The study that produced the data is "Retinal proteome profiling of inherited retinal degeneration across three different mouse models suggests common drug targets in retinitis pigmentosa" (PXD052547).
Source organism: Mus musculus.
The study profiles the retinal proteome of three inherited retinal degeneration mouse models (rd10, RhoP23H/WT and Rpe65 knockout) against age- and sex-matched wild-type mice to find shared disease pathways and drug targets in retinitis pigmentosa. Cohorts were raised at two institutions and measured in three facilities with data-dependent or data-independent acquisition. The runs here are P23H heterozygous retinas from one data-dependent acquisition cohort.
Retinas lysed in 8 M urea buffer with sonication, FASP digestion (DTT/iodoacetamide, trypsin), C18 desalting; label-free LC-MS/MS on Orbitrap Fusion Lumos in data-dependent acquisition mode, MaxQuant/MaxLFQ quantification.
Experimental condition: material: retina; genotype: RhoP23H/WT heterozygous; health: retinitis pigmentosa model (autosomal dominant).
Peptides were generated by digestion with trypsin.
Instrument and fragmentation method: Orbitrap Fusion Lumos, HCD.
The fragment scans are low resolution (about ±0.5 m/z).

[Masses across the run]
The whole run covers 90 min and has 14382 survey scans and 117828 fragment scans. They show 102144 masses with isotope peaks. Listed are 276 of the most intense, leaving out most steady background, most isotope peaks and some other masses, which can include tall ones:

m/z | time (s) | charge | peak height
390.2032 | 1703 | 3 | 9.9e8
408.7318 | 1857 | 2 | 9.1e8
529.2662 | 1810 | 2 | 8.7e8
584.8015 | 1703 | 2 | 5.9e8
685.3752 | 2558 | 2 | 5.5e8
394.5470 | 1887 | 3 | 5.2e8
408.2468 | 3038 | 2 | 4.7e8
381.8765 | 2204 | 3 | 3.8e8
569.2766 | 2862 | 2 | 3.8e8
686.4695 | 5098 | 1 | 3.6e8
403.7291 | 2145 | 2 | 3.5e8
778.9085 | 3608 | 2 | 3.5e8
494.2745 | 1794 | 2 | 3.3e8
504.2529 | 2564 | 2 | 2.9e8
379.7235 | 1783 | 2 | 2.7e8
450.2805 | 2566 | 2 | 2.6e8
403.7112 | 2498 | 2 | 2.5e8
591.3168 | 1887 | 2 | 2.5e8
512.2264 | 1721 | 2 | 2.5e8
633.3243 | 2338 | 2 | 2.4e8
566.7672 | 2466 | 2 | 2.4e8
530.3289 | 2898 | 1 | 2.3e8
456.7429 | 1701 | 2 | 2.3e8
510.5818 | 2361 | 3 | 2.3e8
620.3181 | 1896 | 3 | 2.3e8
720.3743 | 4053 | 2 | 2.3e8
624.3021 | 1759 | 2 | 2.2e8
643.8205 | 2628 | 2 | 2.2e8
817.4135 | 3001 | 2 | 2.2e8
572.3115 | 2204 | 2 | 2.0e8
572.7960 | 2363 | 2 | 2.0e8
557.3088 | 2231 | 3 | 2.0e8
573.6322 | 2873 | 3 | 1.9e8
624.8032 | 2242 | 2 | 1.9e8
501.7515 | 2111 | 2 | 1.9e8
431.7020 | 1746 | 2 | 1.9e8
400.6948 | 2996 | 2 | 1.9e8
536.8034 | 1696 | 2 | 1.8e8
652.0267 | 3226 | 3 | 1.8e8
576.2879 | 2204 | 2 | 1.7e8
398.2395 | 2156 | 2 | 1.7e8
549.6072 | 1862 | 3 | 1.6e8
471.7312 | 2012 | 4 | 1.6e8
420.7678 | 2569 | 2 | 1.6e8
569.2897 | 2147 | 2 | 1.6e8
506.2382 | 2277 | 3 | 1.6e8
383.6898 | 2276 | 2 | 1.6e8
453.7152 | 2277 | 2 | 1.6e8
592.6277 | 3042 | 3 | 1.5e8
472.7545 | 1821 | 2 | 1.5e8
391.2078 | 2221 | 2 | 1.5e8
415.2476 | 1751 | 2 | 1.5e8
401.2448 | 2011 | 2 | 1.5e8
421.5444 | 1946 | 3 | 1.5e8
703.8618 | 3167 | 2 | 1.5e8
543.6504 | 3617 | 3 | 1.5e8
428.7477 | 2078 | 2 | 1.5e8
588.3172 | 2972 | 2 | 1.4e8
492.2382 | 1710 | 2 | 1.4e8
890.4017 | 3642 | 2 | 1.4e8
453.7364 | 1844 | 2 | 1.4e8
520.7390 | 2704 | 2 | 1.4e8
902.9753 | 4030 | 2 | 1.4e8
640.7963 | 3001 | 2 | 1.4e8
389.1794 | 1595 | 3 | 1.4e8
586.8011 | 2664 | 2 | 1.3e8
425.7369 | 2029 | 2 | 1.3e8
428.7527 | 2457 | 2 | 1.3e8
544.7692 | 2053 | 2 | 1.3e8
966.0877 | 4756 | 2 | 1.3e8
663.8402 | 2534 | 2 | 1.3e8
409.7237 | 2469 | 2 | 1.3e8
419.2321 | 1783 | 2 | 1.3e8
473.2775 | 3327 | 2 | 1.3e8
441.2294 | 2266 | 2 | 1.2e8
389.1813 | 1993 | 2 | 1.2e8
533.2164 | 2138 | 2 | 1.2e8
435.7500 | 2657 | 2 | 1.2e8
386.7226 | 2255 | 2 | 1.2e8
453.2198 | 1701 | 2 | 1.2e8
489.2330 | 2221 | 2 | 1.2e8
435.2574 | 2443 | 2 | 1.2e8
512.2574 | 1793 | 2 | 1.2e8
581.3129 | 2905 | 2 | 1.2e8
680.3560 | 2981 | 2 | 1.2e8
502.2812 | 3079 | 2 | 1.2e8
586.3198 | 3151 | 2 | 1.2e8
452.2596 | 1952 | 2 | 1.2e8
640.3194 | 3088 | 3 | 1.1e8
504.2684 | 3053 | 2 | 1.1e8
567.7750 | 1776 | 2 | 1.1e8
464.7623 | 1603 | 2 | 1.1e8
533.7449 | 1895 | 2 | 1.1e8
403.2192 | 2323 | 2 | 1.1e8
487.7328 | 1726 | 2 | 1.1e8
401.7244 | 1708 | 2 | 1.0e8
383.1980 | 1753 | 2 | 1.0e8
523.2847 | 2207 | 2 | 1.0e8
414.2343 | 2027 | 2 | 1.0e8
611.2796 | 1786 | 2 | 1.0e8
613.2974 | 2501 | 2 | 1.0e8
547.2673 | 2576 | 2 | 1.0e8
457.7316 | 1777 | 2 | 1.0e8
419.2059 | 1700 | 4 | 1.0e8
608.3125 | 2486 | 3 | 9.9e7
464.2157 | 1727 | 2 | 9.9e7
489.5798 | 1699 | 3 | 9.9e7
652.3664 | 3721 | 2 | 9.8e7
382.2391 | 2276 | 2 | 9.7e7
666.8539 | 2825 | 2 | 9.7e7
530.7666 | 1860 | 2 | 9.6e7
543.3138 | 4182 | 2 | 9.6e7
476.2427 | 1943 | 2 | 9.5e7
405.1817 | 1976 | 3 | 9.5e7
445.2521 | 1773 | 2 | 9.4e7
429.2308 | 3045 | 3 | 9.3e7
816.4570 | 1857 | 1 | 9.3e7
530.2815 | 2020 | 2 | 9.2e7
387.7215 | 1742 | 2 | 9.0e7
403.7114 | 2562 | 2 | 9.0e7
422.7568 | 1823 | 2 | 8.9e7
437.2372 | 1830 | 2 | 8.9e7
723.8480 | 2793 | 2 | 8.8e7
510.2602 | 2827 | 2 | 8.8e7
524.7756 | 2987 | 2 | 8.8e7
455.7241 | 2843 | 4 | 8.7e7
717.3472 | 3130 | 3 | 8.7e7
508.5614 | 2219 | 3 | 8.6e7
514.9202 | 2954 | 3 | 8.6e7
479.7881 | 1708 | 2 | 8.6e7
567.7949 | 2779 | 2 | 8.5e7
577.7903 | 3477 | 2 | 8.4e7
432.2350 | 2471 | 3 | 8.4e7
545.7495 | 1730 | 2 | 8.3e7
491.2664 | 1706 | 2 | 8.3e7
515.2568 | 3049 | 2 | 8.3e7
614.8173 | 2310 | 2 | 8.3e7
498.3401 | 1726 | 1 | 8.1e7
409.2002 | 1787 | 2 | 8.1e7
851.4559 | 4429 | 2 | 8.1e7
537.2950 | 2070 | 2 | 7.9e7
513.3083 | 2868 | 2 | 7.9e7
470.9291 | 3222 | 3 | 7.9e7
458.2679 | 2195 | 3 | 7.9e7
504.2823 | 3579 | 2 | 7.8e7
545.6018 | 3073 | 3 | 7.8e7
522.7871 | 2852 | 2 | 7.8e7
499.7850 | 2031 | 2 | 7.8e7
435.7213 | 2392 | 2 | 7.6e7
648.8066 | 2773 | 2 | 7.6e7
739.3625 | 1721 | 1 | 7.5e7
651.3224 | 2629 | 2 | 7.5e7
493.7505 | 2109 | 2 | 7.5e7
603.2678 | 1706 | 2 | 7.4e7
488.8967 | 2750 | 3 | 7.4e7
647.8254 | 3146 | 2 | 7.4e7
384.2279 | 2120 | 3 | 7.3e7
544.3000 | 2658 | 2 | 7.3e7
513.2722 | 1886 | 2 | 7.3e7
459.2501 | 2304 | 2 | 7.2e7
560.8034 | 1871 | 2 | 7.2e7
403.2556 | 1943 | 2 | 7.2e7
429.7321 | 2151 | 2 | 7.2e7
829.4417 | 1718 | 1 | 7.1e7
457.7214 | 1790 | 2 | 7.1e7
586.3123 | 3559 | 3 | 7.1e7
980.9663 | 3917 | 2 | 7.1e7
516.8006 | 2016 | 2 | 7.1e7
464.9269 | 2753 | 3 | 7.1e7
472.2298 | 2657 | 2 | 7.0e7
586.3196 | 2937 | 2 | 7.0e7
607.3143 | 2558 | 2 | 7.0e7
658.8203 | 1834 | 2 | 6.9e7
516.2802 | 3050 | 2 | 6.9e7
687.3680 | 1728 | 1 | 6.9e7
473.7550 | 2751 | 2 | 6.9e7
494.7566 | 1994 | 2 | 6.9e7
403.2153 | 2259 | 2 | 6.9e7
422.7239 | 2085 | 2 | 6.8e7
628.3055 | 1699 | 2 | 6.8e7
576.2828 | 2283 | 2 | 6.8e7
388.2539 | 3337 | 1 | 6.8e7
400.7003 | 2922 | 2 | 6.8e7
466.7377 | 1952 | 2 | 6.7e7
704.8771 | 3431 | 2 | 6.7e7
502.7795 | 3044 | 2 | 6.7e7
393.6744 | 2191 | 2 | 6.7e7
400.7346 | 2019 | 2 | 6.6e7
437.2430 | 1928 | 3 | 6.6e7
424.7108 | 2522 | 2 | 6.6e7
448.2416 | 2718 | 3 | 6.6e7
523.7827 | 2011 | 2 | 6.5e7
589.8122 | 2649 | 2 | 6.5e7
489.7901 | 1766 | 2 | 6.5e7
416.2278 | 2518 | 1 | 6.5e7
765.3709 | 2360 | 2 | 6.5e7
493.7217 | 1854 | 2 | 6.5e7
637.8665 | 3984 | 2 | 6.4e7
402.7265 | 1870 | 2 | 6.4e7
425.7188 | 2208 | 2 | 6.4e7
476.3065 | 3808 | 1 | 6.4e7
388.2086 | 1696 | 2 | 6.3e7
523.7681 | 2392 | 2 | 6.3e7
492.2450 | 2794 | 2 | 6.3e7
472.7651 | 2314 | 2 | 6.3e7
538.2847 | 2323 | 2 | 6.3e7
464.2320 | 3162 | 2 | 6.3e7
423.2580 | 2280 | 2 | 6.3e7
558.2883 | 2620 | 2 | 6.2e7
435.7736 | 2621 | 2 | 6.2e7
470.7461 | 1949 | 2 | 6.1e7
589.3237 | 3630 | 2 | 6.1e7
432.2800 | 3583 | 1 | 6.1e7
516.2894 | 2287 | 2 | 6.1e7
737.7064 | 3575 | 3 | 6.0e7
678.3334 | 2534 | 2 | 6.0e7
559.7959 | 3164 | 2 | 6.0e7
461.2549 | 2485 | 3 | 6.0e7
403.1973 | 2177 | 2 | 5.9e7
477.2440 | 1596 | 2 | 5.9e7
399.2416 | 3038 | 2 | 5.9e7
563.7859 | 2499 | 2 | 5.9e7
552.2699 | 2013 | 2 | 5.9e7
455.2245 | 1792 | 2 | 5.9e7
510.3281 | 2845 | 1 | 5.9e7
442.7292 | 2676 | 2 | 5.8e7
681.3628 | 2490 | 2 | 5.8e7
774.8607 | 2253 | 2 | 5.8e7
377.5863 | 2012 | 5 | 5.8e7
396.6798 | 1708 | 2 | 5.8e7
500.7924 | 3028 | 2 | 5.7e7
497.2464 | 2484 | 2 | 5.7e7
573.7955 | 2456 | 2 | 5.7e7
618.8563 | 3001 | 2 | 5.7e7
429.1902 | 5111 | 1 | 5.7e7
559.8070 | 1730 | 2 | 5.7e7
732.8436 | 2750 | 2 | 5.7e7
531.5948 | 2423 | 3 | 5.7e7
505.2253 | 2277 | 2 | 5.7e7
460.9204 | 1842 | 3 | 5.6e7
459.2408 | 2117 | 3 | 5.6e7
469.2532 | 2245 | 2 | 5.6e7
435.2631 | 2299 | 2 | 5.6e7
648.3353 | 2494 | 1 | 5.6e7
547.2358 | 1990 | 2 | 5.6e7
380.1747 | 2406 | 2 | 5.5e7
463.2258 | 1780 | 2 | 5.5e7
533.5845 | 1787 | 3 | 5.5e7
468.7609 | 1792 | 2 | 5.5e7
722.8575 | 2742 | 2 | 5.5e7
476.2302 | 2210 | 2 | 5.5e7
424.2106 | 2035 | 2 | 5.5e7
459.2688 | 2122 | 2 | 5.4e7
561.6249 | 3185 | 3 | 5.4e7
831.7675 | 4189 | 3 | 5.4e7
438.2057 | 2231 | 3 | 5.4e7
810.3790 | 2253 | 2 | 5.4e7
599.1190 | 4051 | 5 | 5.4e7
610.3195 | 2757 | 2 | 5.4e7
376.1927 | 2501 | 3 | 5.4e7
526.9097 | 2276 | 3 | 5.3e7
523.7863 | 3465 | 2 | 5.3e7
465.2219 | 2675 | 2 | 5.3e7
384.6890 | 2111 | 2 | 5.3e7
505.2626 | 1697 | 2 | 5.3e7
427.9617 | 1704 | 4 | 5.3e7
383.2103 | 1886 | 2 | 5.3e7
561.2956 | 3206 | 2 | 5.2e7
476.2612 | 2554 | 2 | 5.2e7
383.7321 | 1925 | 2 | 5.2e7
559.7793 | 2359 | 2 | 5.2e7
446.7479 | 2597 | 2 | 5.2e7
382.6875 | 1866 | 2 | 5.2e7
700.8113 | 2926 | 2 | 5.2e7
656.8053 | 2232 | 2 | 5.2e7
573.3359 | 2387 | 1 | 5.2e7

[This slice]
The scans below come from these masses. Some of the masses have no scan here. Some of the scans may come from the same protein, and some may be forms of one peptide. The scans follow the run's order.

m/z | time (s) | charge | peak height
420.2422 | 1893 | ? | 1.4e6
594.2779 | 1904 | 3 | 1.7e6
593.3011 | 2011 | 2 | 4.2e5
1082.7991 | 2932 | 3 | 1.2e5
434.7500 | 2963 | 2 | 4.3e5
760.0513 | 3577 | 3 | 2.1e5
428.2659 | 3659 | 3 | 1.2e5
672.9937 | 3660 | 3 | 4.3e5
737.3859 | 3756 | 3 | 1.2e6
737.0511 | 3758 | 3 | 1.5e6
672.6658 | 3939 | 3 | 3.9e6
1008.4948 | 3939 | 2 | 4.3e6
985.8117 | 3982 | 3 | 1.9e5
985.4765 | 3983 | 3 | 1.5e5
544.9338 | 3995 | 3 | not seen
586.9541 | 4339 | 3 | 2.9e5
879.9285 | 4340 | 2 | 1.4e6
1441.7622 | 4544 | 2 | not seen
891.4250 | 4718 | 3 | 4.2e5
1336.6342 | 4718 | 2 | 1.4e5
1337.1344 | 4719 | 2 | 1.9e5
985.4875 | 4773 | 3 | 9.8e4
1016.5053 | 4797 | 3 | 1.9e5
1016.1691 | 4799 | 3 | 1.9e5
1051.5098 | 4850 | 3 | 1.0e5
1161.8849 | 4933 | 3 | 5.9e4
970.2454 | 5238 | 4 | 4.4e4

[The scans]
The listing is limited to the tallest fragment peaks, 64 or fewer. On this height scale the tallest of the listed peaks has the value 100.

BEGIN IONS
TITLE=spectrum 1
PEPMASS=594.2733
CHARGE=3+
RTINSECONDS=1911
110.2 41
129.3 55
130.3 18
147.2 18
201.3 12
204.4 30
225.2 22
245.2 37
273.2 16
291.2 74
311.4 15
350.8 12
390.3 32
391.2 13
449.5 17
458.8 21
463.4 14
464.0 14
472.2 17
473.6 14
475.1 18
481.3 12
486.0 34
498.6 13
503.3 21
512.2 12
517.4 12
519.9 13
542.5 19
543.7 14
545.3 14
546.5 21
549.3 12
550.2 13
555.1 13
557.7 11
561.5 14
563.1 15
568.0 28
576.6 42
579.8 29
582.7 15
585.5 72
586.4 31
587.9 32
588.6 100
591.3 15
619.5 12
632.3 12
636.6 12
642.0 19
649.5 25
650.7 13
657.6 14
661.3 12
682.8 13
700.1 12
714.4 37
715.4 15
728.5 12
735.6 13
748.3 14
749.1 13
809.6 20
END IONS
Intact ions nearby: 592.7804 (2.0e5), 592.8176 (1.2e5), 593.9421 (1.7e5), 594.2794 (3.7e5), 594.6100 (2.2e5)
Peptide: LRDEAGGGGGTC(cam)C(cam)VVSGK picked at isotope +1 [80%] or LR(cit)DEAGGGGGTC(cam)C(cam)VVSGK [5%]
The extra dalton could be deamidation or an isotope peak.
From: Membrane-associated guanylate kinase, WW and PDZ domain-containing protein 3 (Magi3, Q9EQJ9)
Peak assignments (first sequence):
* 147.2 = y1
* 204.4 = y2
* 291.2 = y3
* 390.3 = y4
* 649.5 = y6
* 809.6 = y7
* 585.5 = b5
* 129.3 = y1-H2O
* 586.4 = b5 13C
* 650.7 = y6 13C

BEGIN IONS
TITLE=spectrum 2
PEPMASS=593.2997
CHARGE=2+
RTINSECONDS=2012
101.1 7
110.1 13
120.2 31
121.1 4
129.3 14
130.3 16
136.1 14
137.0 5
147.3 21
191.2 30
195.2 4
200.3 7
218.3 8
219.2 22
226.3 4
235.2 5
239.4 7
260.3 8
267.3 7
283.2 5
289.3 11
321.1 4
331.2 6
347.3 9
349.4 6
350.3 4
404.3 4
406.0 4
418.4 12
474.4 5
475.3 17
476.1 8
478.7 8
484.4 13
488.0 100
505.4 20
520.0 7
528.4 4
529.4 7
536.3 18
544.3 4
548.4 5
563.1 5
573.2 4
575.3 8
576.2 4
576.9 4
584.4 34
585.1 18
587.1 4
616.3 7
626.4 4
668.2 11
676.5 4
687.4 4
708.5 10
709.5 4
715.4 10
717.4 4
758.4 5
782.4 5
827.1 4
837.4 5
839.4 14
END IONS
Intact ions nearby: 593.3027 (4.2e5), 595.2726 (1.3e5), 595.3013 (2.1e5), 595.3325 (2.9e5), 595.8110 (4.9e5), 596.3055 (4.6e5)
Peptide: NPHEGYEVLK [99%]
From: C1q-related factor (C1ql1, O88992)
Peak assignments:
* 147.3 = y1
* 260.3 = y2
* 708.5 = y6
* 837.4 = y7
* 488.0 = y8^2
* 536.3 = y9^2
* 349.4 = b3
* 129.3 = y1-H2O
* 130.3 = y1-NH3
* 195.2 = b2-NH3
* 331.2 = b3-H2O
* 321.1 = a3
* 584.4 = prec-H2O^2
* 110.1 = Imm-H
* 136.1 = Imm-Y
* 709.5 = y6 13C

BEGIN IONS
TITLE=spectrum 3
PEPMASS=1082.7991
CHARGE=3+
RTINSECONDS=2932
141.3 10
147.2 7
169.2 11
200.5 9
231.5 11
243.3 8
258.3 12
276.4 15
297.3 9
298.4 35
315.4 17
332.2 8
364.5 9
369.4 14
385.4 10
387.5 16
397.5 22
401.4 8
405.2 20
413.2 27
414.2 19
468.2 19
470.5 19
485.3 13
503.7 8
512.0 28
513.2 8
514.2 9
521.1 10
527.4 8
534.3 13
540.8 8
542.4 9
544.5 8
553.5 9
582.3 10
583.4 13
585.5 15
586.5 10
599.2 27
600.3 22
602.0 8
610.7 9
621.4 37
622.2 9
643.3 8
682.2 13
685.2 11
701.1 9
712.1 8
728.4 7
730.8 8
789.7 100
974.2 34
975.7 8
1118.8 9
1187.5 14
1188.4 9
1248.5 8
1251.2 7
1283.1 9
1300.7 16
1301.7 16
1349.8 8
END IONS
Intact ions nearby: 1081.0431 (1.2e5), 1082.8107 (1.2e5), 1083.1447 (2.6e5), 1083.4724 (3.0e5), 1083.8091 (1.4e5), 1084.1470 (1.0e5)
Peptide: QADVADQQTTELPAENGETEN(deam)QSPASEEEK [45%] or QADVADQQTTELPAEN(deam)GETENQSPASEEEK [25%] or QADVADQQTTELPAENGETENQ(deam)SPASEEEK [20%]
These differ only in where the modification sits.
From: Non-histone chromosomal protein HMG-14 (Hmgn1, P18608)
Peak assignments (first sequence):
* 147.2 = y1
* 276.4 = y2
* 405.2 = y3
* 534.3 = y4
* 621.4 = y5
* 789.7 = y7
* 1248.5 = y11
* 1349.8 = y12
* 974.2 = y18^2
* 315.4 = b3
* 485.3 = b5
* 728.4 = b7
* 1300.7 = b12
* 258.3 = y2-H2O
* 1251.2 = y23-H2O^2
* 297.3 = b3-H2O
* 298.4 = b3-NH3
* 582.3 = b6-H2O
* 583.4 = b6-NH3

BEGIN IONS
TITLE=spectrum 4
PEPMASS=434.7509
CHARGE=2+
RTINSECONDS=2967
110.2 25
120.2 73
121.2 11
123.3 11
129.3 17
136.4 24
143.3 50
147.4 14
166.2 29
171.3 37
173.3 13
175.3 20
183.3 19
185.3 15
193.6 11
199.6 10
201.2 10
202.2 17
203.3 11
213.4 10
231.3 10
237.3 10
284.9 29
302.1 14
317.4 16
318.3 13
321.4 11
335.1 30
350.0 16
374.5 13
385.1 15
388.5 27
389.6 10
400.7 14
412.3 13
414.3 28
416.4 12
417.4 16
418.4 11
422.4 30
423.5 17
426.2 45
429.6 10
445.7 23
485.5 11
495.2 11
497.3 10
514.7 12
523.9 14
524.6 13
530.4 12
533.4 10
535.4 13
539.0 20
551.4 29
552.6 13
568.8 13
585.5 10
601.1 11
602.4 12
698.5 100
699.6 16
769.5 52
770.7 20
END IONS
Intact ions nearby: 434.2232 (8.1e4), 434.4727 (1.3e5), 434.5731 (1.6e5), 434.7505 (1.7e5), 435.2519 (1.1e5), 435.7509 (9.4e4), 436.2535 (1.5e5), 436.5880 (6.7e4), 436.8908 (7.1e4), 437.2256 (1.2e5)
Peptide: VAFYAGLK [99%]
From: C1q-related factor (C1ql1, O88992)
Peak assignments:
* 147.4 = y1
* 317.4 = y3
* 388.5 = y4
* 551.4 = y5
* 698.5 = y6
* 769.5 = y7
* 171.3 = b2
* 129.3 = y1-H2O
* 143.3 = a2
* 426.2 = prec-H2O^2
* 120.2 = Imm-F
* 389.6 = y4 13C
* 699.6 = y6 13C
* 770.7 = y7 13C

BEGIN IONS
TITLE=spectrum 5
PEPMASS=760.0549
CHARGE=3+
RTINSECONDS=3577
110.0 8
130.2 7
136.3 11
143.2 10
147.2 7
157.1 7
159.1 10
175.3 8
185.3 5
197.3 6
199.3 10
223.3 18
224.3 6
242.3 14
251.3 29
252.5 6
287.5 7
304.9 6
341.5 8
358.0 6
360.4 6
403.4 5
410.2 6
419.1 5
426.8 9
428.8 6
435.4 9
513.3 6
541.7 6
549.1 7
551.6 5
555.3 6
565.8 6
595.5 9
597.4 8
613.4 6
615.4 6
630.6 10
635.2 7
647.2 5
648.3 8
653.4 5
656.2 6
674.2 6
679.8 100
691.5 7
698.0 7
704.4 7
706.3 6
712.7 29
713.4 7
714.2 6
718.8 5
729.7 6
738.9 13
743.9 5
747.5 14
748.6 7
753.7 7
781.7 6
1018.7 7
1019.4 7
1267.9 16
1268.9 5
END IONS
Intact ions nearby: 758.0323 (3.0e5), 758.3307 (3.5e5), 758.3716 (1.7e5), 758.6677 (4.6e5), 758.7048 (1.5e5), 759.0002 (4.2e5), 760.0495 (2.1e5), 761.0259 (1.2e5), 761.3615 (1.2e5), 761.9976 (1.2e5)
Peptide: IQPSGADLTQGSPSSVKLSFMQ [45%] or GAHGIIVVYDVTDQESYANVK [10%]
More than one peptide fits the precursor and some of the fragments.
From: MORC family CW-type zinc finger protein 1 (Morc1, Q9WVL5), if the peptide is right
Peak assignments (first sequence):
* 147.2 = y1
* 753.7 = y6
* 1267.9 = y12
* 1019.4 = y20^2
* 242.3 = b2
* 130.2 = y1-NH3
* 1268.9 = y12 13C

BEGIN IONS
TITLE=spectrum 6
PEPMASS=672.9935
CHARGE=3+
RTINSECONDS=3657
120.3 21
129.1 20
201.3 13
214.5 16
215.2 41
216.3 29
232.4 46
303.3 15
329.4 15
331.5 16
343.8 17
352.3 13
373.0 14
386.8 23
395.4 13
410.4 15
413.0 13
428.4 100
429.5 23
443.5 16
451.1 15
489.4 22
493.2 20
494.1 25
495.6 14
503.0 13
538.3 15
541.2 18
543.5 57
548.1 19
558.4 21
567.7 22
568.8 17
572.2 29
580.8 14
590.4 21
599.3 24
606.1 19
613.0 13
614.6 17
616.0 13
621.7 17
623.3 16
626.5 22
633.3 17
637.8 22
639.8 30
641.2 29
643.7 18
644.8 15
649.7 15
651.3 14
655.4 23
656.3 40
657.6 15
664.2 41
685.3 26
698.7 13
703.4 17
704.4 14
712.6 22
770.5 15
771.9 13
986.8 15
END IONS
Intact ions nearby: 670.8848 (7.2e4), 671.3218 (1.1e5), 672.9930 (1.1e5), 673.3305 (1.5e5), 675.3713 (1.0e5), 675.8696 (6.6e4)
Peptide: AC(cam)ADATLSQITN(deam)NIDPVGR [50%] or AC(cam)ADATLSQITNN(deam)IDPVGR [25%] or AC(cam)ADATLSQ(deam)ITNNIDPVGR [15%]
These differ only in where the modification sits.
From: Guanine nucleotide-binding protein G(I)/G(S)/G(T) subunit beta-1 (Gnb1, P62874)
Peak assignments (first sequence):
* 232.4 = y2
* 331.5 = y3
* 428.4 = y4
* 543.5 = y5
* 656.3 = y6
* 770.5 = y7
* 986.8 = y9
* 494.1 = y9^2
* 614.6 = y11^2
* 303.3 = b3
* 489.4 = b5
* 590.4 = b6
* 703.4 = b7
* 429.5 = y4 13C

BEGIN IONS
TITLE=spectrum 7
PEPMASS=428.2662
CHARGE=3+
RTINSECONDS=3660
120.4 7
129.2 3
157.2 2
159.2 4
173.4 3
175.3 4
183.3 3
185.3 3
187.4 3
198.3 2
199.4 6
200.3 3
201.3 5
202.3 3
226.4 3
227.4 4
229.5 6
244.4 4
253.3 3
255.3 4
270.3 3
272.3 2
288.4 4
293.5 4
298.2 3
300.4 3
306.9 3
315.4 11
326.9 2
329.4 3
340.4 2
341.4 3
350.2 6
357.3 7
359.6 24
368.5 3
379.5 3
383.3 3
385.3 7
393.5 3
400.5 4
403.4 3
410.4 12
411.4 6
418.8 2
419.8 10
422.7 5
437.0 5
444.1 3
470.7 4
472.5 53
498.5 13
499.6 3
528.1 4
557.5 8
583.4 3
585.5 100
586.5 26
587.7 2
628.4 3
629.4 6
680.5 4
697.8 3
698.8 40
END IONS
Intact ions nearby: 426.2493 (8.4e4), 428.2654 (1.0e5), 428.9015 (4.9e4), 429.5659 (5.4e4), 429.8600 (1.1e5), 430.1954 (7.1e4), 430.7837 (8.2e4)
Peptide: RSDILLSLRPL [99%]
From: Beta-crystallin B3 (Crybb3, Q9JJU9)
Peak assignments:
* 498.5 = y4
* 244.4 = b2
* 359.6 = b3
* 472.5 = b4
* 585.5 = b5 or y5
* 698.8 = y6 or b6
* 499.6 = y4 13C

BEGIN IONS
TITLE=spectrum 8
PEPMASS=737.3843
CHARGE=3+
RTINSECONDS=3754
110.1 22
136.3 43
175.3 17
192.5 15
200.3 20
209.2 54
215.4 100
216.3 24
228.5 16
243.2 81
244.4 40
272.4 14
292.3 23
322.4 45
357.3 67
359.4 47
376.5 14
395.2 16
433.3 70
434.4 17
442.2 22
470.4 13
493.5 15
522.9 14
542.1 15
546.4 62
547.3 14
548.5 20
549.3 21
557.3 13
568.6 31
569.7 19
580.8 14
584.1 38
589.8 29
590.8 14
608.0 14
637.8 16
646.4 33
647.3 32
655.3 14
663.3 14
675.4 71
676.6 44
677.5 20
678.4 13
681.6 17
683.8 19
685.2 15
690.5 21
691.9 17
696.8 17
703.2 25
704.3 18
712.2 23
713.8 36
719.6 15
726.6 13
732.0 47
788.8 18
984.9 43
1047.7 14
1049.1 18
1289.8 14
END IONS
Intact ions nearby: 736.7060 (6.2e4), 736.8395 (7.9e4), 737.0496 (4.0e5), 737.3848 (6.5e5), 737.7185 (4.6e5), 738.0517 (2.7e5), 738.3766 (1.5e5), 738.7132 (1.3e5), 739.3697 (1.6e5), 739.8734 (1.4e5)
Peptide: IENISNLHQ(deam)LQMLELGSNR [60%] or IENISNLHQLQMLELGSNR picked at isotope +1 [15%] or IENISN(deam)LHQLQMLELGSNR [10%] or IENISNLHQLQ(deam)MLELGSNR [10%]
From: Protein phosphatase 1 regulatory subunit 7 (Ppp1r7, Q3UM45)
Peak assignments (first sequence):
* 175.3 = y1
* 433.3 = y4
* 546.4 = y5
* 675.4 = y6
* 1047.7 = y9
* 1289.8 = y11
* 713.8 = y12^2
* 984.9 = y17^2
* 1049.1 = y18^2
* 243.2 = b2
* 357.3 = b3
* 470.4 = b4
* 557.3 = b5
* 646.4 = b11^2
* 712.2 = b12^2
* 110.1 = Imm-H
* 434.4 = y4 13C
* 547.3 = y5 13C

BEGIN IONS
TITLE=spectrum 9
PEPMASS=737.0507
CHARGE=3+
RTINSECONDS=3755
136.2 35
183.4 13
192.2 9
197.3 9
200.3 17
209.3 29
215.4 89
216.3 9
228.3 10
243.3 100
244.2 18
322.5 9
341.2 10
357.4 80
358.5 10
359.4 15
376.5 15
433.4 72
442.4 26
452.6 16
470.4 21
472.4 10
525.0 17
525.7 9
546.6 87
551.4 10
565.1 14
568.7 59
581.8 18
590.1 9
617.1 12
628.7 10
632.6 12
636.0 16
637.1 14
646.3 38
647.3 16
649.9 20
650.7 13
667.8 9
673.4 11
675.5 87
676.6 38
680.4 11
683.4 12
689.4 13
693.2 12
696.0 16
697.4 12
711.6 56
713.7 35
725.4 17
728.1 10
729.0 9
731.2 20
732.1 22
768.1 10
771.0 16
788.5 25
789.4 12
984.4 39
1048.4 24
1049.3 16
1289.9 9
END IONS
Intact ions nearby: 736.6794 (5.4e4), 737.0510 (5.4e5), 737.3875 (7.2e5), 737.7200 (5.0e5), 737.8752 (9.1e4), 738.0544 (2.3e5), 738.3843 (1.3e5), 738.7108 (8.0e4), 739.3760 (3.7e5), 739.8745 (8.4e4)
Peptide: IENISNLHQLQMLELGSNR [99%]
From: Protein phosphatase 1 regulatory subunit 7 (Ppp1r7, Q3UM45)
Peak assignments:
* 433.4 = y4
* 546.6 = y5
* 675.5 = y6
* 788.5 = y7
* 713.7 = y12^2
* 984.4 = y17^2
* 243.3 = b2
* 357.4 = b3
* 470.4 = b4
* 525.7 = b9^2
* 581.8 = b10^2
* 646.3 = b11^2
* 711.6 = b12^2
* 768.1 = b13^2
* 636.0 = y11-H2O^2
* 215.4 = a2
* 442.4 = a4
* 731.2 = prec-H2O^3
* 358.5 = b3 13C
* 676.6 = y6 13C
* 789.4 = y7 13C

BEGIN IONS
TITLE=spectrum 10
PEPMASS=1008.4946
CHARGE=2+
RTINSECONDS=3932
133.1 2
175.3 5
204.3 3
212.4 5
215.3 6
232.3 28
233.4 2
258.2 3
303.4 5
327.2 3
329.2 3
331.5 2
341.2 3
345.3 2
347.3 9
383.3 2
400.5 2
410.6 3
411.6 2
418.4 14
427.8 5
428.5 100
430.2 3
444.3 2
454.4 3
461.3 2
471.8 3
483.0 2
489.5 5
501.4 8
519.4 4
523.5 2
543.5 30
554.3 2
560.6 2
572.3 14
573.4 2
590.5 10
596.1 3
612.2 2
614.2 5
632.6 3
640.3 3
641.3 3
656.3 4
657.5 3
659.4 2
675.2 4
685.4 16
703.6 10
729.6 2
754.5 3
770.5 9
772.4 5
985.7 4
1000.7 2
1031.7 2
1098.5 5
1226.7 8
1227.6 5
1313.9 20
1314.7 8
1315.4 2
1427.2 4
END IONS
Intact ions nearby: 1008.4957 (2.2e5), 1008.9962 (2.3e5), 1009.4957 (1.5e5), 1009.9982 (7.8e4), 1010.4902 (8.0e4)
Peptide: AC(cam)ADATLSQITNNIDPVGR [99%]
From: Guanine nucleotide-binding protein G(I)/G(S)/G(T) subunit beta-1 (Gnb1, P62874)
Peak assignments:
* 175.3 = y1
* 331.5 = y3
* 428.5 = y4
* 543.5 = y5
* 770.5 = y7
* 985.7 = y9
* 614.2 = y11^2
* 1313.9 = y12
* 303.4 = b3
* 418.4 = b4
* 489.5 = b5
* 590.5 = b6
* 703.6 = b7
* 1031.7 = b10
* 410.6 = y4-H2O
* 400.5 = b4-H2O
* 685.4 = b7-H2O
* 204.3 = a2
* 232.3 = b2 or y2

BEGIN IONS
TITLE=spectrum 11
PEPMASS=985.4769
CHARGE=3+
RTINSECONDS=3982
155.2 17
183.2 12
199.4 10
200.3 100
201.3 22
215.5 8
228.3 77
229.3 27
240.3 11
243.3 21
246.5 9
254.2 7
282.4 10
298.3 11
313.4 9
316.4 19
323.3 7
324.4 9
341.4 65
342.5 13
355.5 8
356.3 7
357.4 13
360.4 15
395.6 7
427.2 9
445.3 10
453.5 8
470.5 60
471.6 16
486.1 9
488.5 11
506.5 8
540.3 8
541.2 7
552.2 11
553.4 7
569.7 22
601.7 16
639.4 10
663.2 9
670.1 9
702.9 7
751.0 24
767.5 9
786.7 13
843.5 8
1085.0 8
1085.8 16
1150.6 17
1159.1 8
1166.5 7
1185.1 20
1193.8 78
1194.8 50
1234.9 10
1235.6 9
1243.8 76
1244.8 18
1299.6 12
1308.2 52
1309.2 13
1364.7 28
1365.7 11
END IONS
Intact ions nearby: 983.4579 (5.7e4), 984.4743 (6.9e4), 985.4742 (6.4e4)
Peptide: NLLEVSEVEQELAC(cam)QNDHSSALQNVK [90%]
From: Vacuolar protein sorting-associated protein 45 (Vps45, P97390)
Peak assignments:
* 246.5 = y2
* 360.4 = y3
* 488.5 = y4
* 751.0 = y13^2
* 786.7 = y14^2
* 1085.8 = y19^2
* 1193.8 = y21^2
* 228.3 = b2
* 341.4 = b3
* 470.5 = b4
* 569.7 = b5
* 323.3 = b3-H2O
* 324.4 = b3-NH3
* 453.5 = b4-NH3
* 200.3 = a2
* 313.4 = a3
* 767.5 = y20^3 or b7-H2O
* 471.6 = b4 13C

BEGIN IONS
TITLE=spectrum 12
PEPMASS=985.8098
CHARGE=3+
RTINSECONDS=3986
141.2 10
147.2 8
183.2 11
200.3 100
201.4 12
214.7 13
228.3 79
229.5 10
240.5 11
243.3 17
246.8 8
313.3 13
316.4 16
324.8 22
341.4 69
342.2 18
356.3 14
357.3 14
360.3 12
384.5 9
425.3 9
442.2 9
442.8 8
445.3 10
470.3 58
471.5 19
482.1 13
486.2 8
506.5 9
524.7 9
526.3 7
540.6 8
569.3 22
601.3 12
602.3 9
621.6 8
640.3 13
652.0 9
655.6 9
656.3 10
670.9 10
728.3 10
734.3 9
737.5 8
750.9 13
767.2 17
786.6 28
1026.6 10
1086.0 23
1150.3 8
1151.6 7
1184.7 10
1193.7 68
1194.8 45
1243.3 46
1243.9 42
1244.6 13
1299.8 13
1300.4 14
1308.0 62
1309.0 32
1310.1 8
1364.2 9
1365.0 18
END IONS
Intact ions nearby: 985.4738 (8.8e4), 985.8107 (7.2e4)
Peptide: NLLEVSEVEQELAC(cam)QNDHSSALQNVK picked at isotope +1 [40%] or NLLEVSEVEQ(deam)ELAC(cam)QNDHSSALQNVK [30%] or NLLEVSEVEQELAC(cam)QN(deam)DHSSALQNVK [5%]
From: Vacuolar protein sorting-associated protein 45 (Vps45, P97390), if the peptide is right
Peak assignments (first sequence):
* 147.2 = y1
* 360.3 = y3
* 601.3 = y5
* 670.9 = y12^2
* 750.9 = y13^2
* 786.6 = y14^2
* 1086.0 = y19^2
* 1150.3 = y20^2
* 1193.7 = y21^2
* 1243.3 = y22^2
* 1308.0 = y23^2
* 1364.2 = y24^2
* 341.4 = b3
* 470.3 = b4
* 569.3 = b5
* 656.3 = b6
* 728.3 = b13^2
* 655.6 = y6-NH3
* 1184.7 = y21-H2O^2
* 200.3 = a2
* 313.3 = a3
* 228.3 = b2 or y2-H2O
* 471.5 = b4 13C

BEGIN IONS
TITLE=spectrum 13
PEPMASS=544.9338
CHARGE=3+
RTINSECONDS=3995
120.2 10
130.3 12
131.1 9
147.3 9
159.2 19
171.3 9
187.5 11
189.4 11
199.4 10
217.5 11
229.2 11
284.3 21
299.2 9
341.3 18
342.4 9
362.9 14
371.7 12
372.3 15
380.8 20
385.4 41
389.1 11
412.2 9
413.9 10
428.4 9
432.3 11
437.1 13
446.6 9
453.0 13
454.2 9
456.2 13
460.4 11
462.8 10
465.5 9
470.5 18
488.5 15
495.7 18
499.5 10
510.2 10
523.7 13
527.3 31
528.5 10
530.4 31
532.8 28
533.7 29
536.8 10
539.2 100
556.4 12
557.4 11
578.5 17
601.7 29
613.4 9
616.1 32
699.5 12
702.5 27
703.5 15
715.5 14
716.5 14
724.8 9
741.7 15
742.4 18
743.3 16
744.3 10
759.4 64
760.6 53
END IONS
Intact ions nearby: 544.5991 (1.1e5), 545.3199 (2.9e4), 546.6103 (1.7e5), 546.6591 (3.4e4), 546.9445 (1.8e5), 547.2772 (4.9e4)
Peptide: QGDTGDWIGTFLGHK picked at isotope +1 [90%] or SRSTSQLSQTESGHK [5%]
More than one peptide fits the precursor and some of the fragments.
From: Serine-threonine kinase receptor-associated protein (Strap, Q9Z1Z2)
Peak assignments (first sequence):
* 147.3 = y1
* 284.3 = y2
* 341.3 = y3
* 702.5 = y6
* 759.4 = y7
* 437.1 = y8^2
* 616.1 = y11^2
* 120.2 = Imm-F
* 159.2 = Imm-W
* 703.5 = y6 13C

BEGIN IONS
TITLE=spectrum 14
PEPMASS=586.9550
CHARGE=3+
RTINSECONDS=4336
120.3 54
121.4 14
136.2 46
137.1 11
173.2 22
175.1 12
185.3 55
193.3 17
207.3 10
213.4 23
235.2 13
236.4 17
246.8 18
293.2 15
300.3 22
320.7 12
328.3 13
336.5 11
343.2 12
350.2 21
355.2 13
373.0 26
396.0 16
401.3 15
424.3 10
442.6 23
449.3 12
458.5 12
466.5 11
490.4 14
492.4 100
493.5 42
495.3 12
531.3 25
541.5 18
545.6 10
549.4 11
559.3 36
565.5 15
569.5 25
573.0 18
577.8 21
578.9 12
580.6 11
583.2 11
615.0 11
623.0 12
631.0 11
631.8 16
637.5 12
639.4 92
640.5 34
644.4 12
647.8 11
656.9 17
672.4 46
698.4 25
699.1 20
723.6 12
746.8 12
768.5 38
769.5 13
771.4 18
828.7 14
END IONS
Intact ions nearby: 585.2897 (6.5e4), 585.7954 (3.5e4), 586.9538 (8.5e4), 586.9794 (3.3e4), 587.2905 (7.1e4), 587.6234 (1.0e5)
Peptide: VIN(deam)GTWVGYEFPGYR [95%]
From: Beta-crystallin B3 (Crybb3, Q9JJU9)
Peak assignments:
* 175.1 = y1
* 492.4 = y4
* 639.4 = y5
* 768.5 = y6
* 466.5 = y7^2
* 637.5 = y10^2
* 213.4 = b2
* 328.3 = b3
* 672.4 = b6
* 771.4 = b7
* 185.3 = a2
* 300.3 = a3
* 120.3 = Imm-F
* 136.2 = Imm-Y
* 493.5 = y4 13C
* 640.5 = y5 13C
* 769.5 = y6 13C

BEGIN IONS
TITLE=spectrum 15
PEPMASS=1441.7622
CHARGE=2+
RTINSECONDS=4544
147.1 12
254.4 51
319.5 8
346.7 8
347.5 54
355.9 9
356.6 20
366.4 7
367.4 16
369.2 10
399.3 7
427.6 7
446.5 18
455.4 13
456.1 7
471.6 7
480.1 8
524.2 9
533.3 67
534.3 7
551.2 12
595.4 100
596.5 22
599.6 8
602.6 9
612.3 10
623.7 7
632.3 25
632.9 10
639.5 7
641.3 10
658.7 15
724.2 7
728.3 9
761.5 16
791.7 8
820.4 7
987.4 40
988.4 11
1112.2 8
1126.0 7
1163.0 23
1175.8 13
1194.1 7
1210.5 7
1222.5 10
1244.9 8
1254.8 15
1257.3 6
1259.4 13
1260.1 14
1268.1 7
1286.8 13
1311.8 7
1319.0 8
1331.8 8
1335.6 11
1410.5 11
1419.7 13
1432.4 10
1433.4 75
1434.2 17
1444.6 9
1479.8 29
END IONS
Peptide: RPLIDQ(deam)VVQTALSETQDPEEVSVTVK [70%] or RPLIDQVVQTALSETQDPEEVSVTVK picked at isotope +1 [15%] or RPLIDQVVQ(deam)TALSETQDPEEVSVTVK [10%]
From: Clathrin heavy chain 1 (Cltc, Q68FD5)
Peak assignments (first sequence):
* 147.1 = y1
* 347.5 = y3
* 446.5 = y4
* 533.3 = y5
* 632.3 = y6
* 761.5 = y7
* 987.4 = y9
* 1331.8 = y12
* 254.4 = b2
* 367.4 = b3
* 480.1 = b4
* 595.4 = b5
* 724.2 = b6
* 1335.6 = b12
* 1175.8 = b21^2
* 534.3 = y5 13C
* 596.5 = b5 13C
* 988.4 = y9 13C

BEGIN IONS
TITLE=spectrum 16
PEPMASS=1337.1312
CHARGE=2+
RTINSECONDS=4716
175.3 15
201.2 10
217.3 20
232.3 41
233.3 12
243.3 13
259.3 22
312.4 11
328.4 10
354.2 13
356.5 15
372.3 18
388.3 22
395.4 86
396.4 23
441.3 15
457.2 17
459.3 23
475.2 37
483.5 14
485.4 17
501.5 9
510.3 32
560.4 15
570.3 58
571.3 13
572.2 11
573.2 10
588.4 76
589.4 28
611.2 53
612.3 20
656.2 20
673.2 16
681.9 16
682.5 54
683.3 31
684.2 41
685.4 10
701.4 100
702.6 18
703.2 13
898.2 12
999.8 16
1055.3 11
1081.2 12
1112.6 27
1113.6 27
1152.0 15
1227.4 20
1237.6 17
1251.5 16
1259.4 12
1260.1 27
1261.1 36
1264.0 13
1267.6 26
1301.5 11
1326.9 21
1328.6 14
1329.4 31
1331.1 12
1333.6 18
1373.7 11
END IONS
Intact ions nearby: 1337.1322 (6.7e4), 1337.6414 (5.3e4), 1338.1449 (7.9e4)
Peptide: LSEEEILEN(deam)QDLFLTSEATDYGR [40%] or LSEEEILENQDLFLTSEATDYGR picked at isotope +1 [25%] or LSEEEILENQ(deam)DLFLTSEATDYGR [25%]
From: Reticulocalbin-2 (Rcn2, Q8BP92)
Peak assignments (first sequence):
* 175.3 = y1
* 232.3 = y2
* 395.4 = y3
* 510.3 = y4
* 611.2 = y5
* 682.5 = y6
* 1112.6 = y10
* 201.2 = b2
* 459.3 = b4
* 588.4 = b5
* 701.4 = b6
* 1301.5 = b11
* 441.3 = b4-H2O
* 570.3 = b5-H2O
* 560.4 = a5
* 396.4 = y3 13C
* 571.3 = b5-H2O 13C
* 589.4 = b5 13C
* 612.3 = y5 13C
* 702.6 = b6 13C

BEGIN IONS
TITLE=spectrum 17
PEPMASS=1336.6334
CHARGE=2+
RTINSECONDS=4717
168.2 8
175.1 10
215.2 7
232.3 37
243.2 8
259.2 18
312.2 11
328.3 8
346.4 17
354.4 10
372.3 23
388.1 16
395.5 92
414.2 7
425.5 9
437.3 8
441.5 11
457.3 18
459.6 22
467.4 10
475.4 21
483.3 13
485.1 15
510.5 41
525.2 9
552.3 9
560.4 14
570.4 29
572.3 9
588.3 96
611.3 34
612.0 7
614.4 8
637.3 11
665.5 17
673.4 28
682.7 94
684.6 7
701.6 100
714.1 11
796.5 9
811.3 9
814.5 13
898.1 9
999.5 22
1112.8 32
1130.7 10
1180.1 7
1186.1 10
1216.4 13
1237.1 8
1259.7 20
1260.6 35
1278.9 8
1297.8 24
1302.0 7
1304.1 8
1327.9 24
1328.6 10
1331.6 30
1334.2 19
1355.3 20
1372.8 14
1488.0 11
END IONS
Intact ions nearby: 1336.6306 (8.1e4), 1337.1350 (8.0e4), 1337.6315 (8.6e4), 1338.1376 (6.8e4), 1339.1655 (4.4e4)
Peptide: LSEEEILENQDLFLTSEATDYGR [99%]
From: Reticulocalbin-2 (Rcn2, Q8BP92)
Peak assignments:
* 175.1 = y1
* 232.3 = y2
* 395.5 = y3
* 510.5 = y4
* 611.3 = y5
* 682.7 = y6
* 811.3 = y7
* 999.5 = y9
* 1112.8 = y10
* 1259.7 = y11
* 1372.8 = y12
* 1488.0 = y13
* 459.6 = b4
* 588.3 = b5
* 701.6 = b6
* 814.5 = b7
* 215.2 = y2-NH3
* 665.5 = y6-NH3
* 312.2 = b3-H2O
* 441.5 = b4-H2O
* 570.4 = b5-H2O
* 684.6 = b6-NH3
* 796.5 = b7-H2O
* 560.4 = a5
* 1327.9 = prec-H2O^2

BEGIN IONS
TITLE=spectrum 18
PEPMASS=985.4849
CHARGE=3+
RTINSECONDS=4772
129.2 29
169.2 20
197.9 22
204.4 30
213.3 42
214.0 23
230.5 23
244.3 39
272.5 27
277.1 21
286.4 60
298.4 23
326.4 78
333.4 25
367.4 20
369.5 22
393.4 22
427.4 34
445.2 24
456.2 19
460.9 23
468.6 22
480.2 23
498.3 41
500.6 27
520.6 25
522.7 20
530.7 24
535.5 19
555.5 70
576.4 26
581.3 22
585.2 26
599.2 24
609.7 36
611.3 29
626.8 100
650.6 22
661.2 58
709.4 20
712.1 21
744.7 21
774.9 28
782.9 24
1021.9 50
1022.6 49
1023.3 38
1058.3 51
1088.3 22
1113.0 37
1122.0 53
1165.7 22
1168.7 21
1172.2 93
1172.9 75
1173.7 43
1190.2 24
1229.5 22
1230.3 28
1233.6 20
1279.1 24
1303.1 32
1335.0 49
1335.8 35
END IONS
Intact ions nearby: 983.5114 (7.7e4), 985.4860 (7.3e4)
Peptide: GDIPDLTQAPSSLM(ox)ETLEQHLNTLEGK picked at isotope +1 [35%] or GDIPDLTQAPSSLM(ox)ETLEQ(deam)HLNTLEGK [25%] or GDIPDLTQ(deam)APSSLM(ox)ETLEQHLNTLEGK [15%]
From: Clathrin coat assembly protein AP180 (Snap91, Q61548), if the peptide is right
Peak assignments (first sequence):
* 204.4 = y2
* 333.4 = y3
* 661.2 = y6
* 520.6 = y9^2
* 1168.7 = y10
* 585.2 = y10^2
* 1122.0 = y20^2
* 1172.2 = y21^2
* 1335.0 = y24^2
* 286.4 = b3
* 498.3 = b5
* 611.3 = b6
* 129.2 = y1-H2O
* 480.2 = b5-H2O
* 1165.7 = b12-NH3
* 1021.9 = y18^2 or b19^2

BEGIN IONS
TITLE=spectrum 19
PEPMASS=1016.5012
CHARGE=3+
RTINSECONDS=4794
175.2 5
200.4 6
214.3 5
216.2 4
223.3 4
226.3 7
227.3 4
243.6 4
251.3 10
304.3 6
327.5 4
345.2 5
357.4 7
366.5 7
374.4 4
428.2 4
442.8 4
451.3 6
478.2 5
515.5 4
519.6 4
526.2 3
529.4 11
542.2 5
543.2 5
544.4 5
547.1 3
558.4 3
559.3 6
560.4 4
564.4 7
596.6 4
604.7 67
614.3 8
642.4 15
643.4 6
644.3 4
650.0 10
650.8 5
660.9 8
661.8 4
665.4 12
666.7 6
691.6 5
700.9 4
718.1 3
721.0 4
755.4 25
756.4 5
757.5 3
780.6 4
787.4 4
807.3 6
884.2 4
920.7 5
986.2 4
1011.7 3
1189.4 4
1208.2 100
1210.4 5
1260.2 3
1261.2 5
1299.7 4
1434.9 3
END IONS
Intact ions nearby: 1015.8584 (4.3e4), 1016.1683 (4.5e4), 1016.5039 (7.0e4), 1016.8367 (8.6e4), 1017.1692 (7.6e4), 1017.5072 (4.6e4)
Peptide: HLDYLIQ(deam)ATNETNVNIPQMADTLFER [95%]
From: Clathrin coat assembly protein AP180 (Snap91, Q61548)
Peak assignments:
* 175.2 = y1
* 304.3 = y2
* 451.3 = y3
* 226.3 = y3^2
* 564.4 = y4
* 665.4 = y5
* 780.6 = y6
* 604.7 = y10^2
* 660.9 = y11^2
* 1434.9 = y12
* 718.1 = y12^2
* 1260.2 = y22^2
* 251.3 = b2
* 529.4 = b4
* 642.4 = b5
* 755.4 = b6
* 442.8 = b7^2
* 1299.7 = b11
* 700.9 = b12^2
* 223.3 = a2
* 643.4 = b5 13C
* 756.4 = b6 13C

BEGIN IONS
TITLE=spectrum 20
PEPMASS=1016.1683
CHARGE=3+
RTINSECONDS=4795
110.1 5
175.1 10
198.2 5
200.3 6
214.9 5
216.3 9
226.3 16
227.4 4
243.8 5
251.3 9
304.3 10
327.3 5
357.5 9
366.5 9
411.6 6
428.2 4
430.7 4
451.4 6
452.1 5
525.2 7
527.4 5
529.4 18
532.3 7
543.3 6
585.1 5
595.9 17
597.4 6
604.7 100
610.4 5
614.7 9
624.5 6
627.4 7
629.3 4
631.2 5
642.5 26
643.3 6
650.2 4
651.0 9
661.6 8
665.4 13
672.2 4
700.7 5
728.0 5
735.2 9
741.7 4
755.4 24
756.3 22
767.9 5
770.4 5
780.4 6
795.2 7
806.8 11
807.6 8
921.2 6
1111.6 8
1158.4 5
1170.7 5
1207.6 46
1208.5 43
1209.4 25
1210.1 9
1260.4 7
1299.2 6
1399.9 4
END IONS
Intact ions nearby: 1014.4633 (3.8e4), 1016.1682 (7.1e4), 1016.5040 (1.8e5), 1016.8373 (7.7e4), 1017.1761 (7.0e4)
Against scan 19, this peptide measures about 1.00 Da lighter. Recurring here: scan 19's b12^2, y1, y2, y3, y3^2, y5, y6 and y10^2.
Peptide: HLDYLIQATNETNVNIPQMADTLFER [99%]
From: Clathrin coat assembly protein AP180 (Snap91, Q61548)
Peak assignments:
* 175.1 = y1
* 304.3 = y2
* 451.4 = y3
* 226.3 = y3^2
* 665.4 = y5
* 780.4 = y6
* 1207.6 = y10
* 604.7 = y10^2
* 251.3 = b2
* 366.5 = b3
* 529.4 = b4
* 642.5 = b5
* 755.4 = b6
* 1399.9 = b12
* 700.7 = b12^2
* 806.8 = b14^2
* 624.5 = b5-H2O
* 643.3 = b5 13C
* 1208.5 = y10 13C

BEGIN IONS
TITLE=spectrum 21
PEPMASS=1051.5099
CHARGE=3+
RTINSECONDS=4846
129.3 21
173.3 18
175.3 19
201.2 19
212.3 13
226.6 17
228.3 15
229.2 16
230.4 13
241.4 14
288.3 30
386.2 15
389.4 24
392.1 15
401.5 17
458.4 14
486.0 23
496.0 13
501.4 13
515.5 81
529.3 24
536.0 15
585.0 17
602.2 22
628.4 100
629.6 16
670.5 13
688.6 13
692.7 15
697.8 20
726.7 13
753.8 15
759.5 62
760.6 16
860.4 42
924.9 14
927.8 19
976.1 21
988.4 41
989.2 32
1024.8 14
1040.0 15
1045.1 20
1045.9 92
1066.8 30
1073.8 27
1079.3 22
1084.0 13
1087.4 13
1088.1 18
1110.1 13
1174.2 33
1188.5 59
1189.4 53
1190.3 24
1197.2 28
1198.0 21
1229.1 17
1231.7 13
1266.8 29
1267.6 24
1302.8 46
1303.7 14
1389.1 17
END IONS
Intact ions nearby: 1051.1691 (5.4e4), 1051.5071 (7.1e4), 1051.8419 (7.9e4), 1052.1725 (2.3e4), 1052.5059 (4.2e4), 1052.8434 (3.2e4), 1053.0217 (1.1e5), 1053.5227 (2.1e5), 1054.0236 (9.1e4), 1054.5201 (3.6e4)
Peptide: LDC(cam)C(cam)AGQDSLEKQEESITVQTMINILR picked at isotope +1 [80%]
From: Secernin-1 (Scrn1, Q9CZC8), if the peptide is right
Peak assignments:
* 175.3 = y1
* 288.3 = y2
* 401.5 = y3
* 515.5 = y4
* 628.4 = y5
* 759.5 = y6
* 860.4 = y7
* 988.4 = y8
* 1188.5 = y10
* 1174.2 = y20^2
* 1266.8 = y22^2
* 229.2 = b2
* 389.4 = b3
* 1197.2 = b21^2
* 602.2 = b5-H2O
* 201.2 = a2 or y3^2
* 629.6 = y5 13C
* 760.6 = y6 13C
* 1189.4 = y10 13C

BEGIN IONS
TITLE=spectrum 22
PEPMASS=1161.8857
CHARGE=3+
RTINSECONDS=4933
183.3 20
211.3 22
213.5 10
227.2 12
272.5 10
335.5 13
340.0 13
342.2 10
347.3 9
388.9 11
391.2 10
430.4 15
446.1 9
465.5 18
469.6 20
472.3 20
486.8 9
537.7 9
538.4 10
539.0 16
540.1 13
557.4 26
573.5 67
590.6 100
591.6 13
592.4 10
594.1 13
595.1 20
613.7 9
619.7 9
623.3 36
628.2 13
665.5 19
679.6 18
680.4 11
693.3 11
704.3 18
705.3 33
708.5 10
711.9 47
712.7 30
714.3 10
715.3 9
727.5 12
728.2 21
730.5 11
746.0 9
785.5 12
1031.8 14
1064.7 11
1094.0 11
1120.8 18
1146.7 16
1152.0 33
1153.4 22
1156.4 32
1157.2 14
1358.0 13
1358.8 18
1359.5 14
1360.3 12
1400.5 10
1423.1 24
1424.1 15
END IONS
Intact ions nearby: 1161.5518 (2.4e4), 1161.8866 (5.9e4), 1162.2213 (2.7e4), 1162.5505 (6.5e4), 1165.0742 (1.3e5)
Peptide: SDLRPGSTMEAVLPIMSQFPEIETC(cam)VEC(cam)SAK picked at isotope +1 [30%]
From: Mitochondrial Rho GTPase 2 (Rhot2, Q8JZN7), if the peptide is right
Peak assignments:
* 465.5 = y4
* 347.3 = y6^2
* 1423.1 = y12
* 711.9 = y12^2
* 472.3 = b4
* 573.5 = b11^2
* 623.3 = b12^2
* 1358.0 = b13
* 679.6 = b13^2
* 728.2 = b14^2
* 1424.1 = y12 13C

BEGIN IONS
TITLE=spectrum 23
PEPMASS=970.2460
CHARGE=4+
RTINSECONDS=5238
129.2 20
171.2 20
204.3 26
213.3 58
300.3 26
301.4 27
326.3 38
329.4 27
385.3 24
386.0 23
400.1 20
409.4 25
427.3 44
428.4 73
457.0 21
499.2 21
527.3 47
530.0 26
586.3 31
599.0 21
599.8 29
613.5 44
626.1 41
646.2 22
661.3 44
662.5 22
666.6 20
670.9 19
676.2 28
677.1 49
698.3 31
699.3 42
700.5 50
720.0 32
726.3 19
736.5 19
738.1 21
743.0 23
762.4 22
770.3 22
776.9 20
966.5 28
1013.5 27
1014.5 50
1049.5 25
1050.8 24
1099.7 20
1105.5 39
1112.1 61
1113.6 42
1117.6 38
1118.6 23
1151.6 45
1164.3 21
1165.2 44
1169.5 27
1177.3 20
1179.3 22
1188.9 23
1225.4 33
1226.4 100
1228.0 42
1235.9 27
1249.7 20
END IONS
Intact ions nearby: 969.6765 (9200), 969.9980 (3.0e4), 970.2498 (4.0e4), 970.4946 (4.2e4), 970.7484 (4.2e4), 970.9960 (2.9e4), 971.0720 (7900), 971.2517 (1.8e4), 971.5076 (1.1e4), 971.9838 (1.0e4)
Peptide: VAEQVGIDKGDIPDLTQAPSSLMETLEQHLNTLEGK picked at isotope +1 [65%] or VAEQVGIDKGDIPDLTQAPSSLMETLEQ(deam)HLNTLEGK [10%] or VAEQVGIDKGDIPDLTQAPSSLMETLEQHLN(deam)TLEGK [5%]
From: Clathrin coat assembly protein AP180 (Snap91, Q61548), if the peptide is right
Peak assignments (first sequence):
* 204.3 = y2
* 661.3 = y6
* 1014.5 = y18^2
* 1049.5 = y19^2
* 700.5 = y19^3
* 1113.6 = y20^2
* 743.0 = y20^3
* 1164.3 = y21^2
* 171.2 = b2
* 300.3 = b3
* 428.4 = b4
* 527.3 = b5
* 613.5 = b12^2
* 499.2 = b10^2 or a5
* 1225.4 = b34^3 or b12
* 662.5 = y6 13C

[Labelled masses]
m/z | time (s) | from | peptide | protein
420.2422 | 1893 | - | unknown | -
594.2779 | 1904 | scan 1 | LRDEAGGGGGTC(cam)C(cam)VVSGK picked at isotope +1 (uncertain) | Magi3
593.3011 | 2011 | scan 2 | NPHEGYEVLK | C1ql1
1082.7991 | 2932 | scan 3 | QADVADQQTTELPAENGETEN(deam)QSPASEEEK (site uncertain) | Hmgn1
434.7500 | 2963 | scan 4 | VAFYAGLK | C1ql1
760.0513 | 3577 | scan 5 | IQPSGADLTQGSPSSVKLSFMQ (only a guess) | Morc1, if the peptide is right
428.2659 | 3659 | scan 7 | RSDILLSLRPL | Crybb3
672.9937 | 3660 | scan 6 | AC(cam)ADATLSQITN(deam)NIDPVGR (site uncertain) | Gnb1
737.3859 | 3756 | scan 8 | IENISNLHQ(deam)LQMLELGSNR (modification uncertain) | Ppp1r7
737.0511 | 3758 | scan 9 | IENISNLHQLQMLELGSNR | Ppp1r7
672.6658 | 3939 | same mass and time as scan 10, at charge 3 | AC(cam)ADATLSQITNNIDPVGR | Gnb1
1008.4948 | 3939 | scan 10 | AC(cam)ADATLSQITNNIDPVGR | Gnb1
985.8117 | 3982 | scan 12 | NLLEVSEVEQELAC(cam)QNDHSSALQNVK picked at isotope +1 (only a guess) | Vps45, if the peptide is right
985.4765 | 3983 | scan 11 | NLLEVSEVEQELAC(cam)QNDHSSALQNVK | Vps45
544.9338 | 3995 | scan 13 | QGDTGDWIGTFLGHK picked at isotope +1 | Strap
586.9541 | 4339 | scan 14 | VIN(deam)GTWVGYEFPGYR | Crybb3
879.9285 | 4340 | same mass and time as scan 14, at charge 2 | VIN(deam)GTWVGYEFPGYR | Crybb3
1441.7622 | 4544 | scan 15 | RPLIDQ(deam)VVQTALSETQDPEEVSVTVK (modification uncertain) | Cltc
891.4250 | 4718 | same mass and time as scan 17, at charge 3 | LSEEEILENQDLFLTSEATDYGR | Rcn2
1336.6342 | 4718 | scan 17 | LSEEEILENQDLFLTSEATDYGR | Rcn2
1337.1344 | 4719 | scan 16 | LSEEEILEN(deam)QDLFLTSEATDYGR (modification uncertain) | Rcn2
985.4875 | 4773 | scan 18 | GDIPDLTQAPSSLM(ox)ETLEQHLNTLEGK picked at isotope +1 (only a guess) | Snap91, if the peptide is right
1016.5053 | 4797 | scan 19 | HLDYLIQ(deam)ATNETNVNIPQMADTLFER | Snap91
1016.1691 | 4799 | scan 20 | HLDYLIQATNETNVNIPQMADTLFER | Snap91
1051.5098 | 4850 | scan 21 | LDC(cam)C(cam)AGQDSLEKQEESITVQTMINILR picked at isotope +1 (uncertain) | Scrn1, if the peptide is right
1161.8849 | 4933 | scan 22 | SDLRPGSTMEAVLPIMSQFPEIETC(cam)VEC(cam)SAK picked at isotope +1 (only a guess) | Rhot2, if the peptide is right
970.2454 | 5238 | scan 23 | VAEQVGIDKGDIPDLTQAPSSLMETLEQHLNTLEGK picked at isotope +1 (uncertain) | Snap91, if the peptide is right

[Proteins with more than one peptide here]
- Scans 2 and 4: 2 peptides of C1q-related factor (C1ql1, O88992). These scans cover residues 130-147 of its 258 residues.
- Scans 7 and 14: 2 peptides of Beta-crystallin B3 (Crybb3, Q9JJU9). These scans cover residues 97-107 and 153-167 of its 211 residues.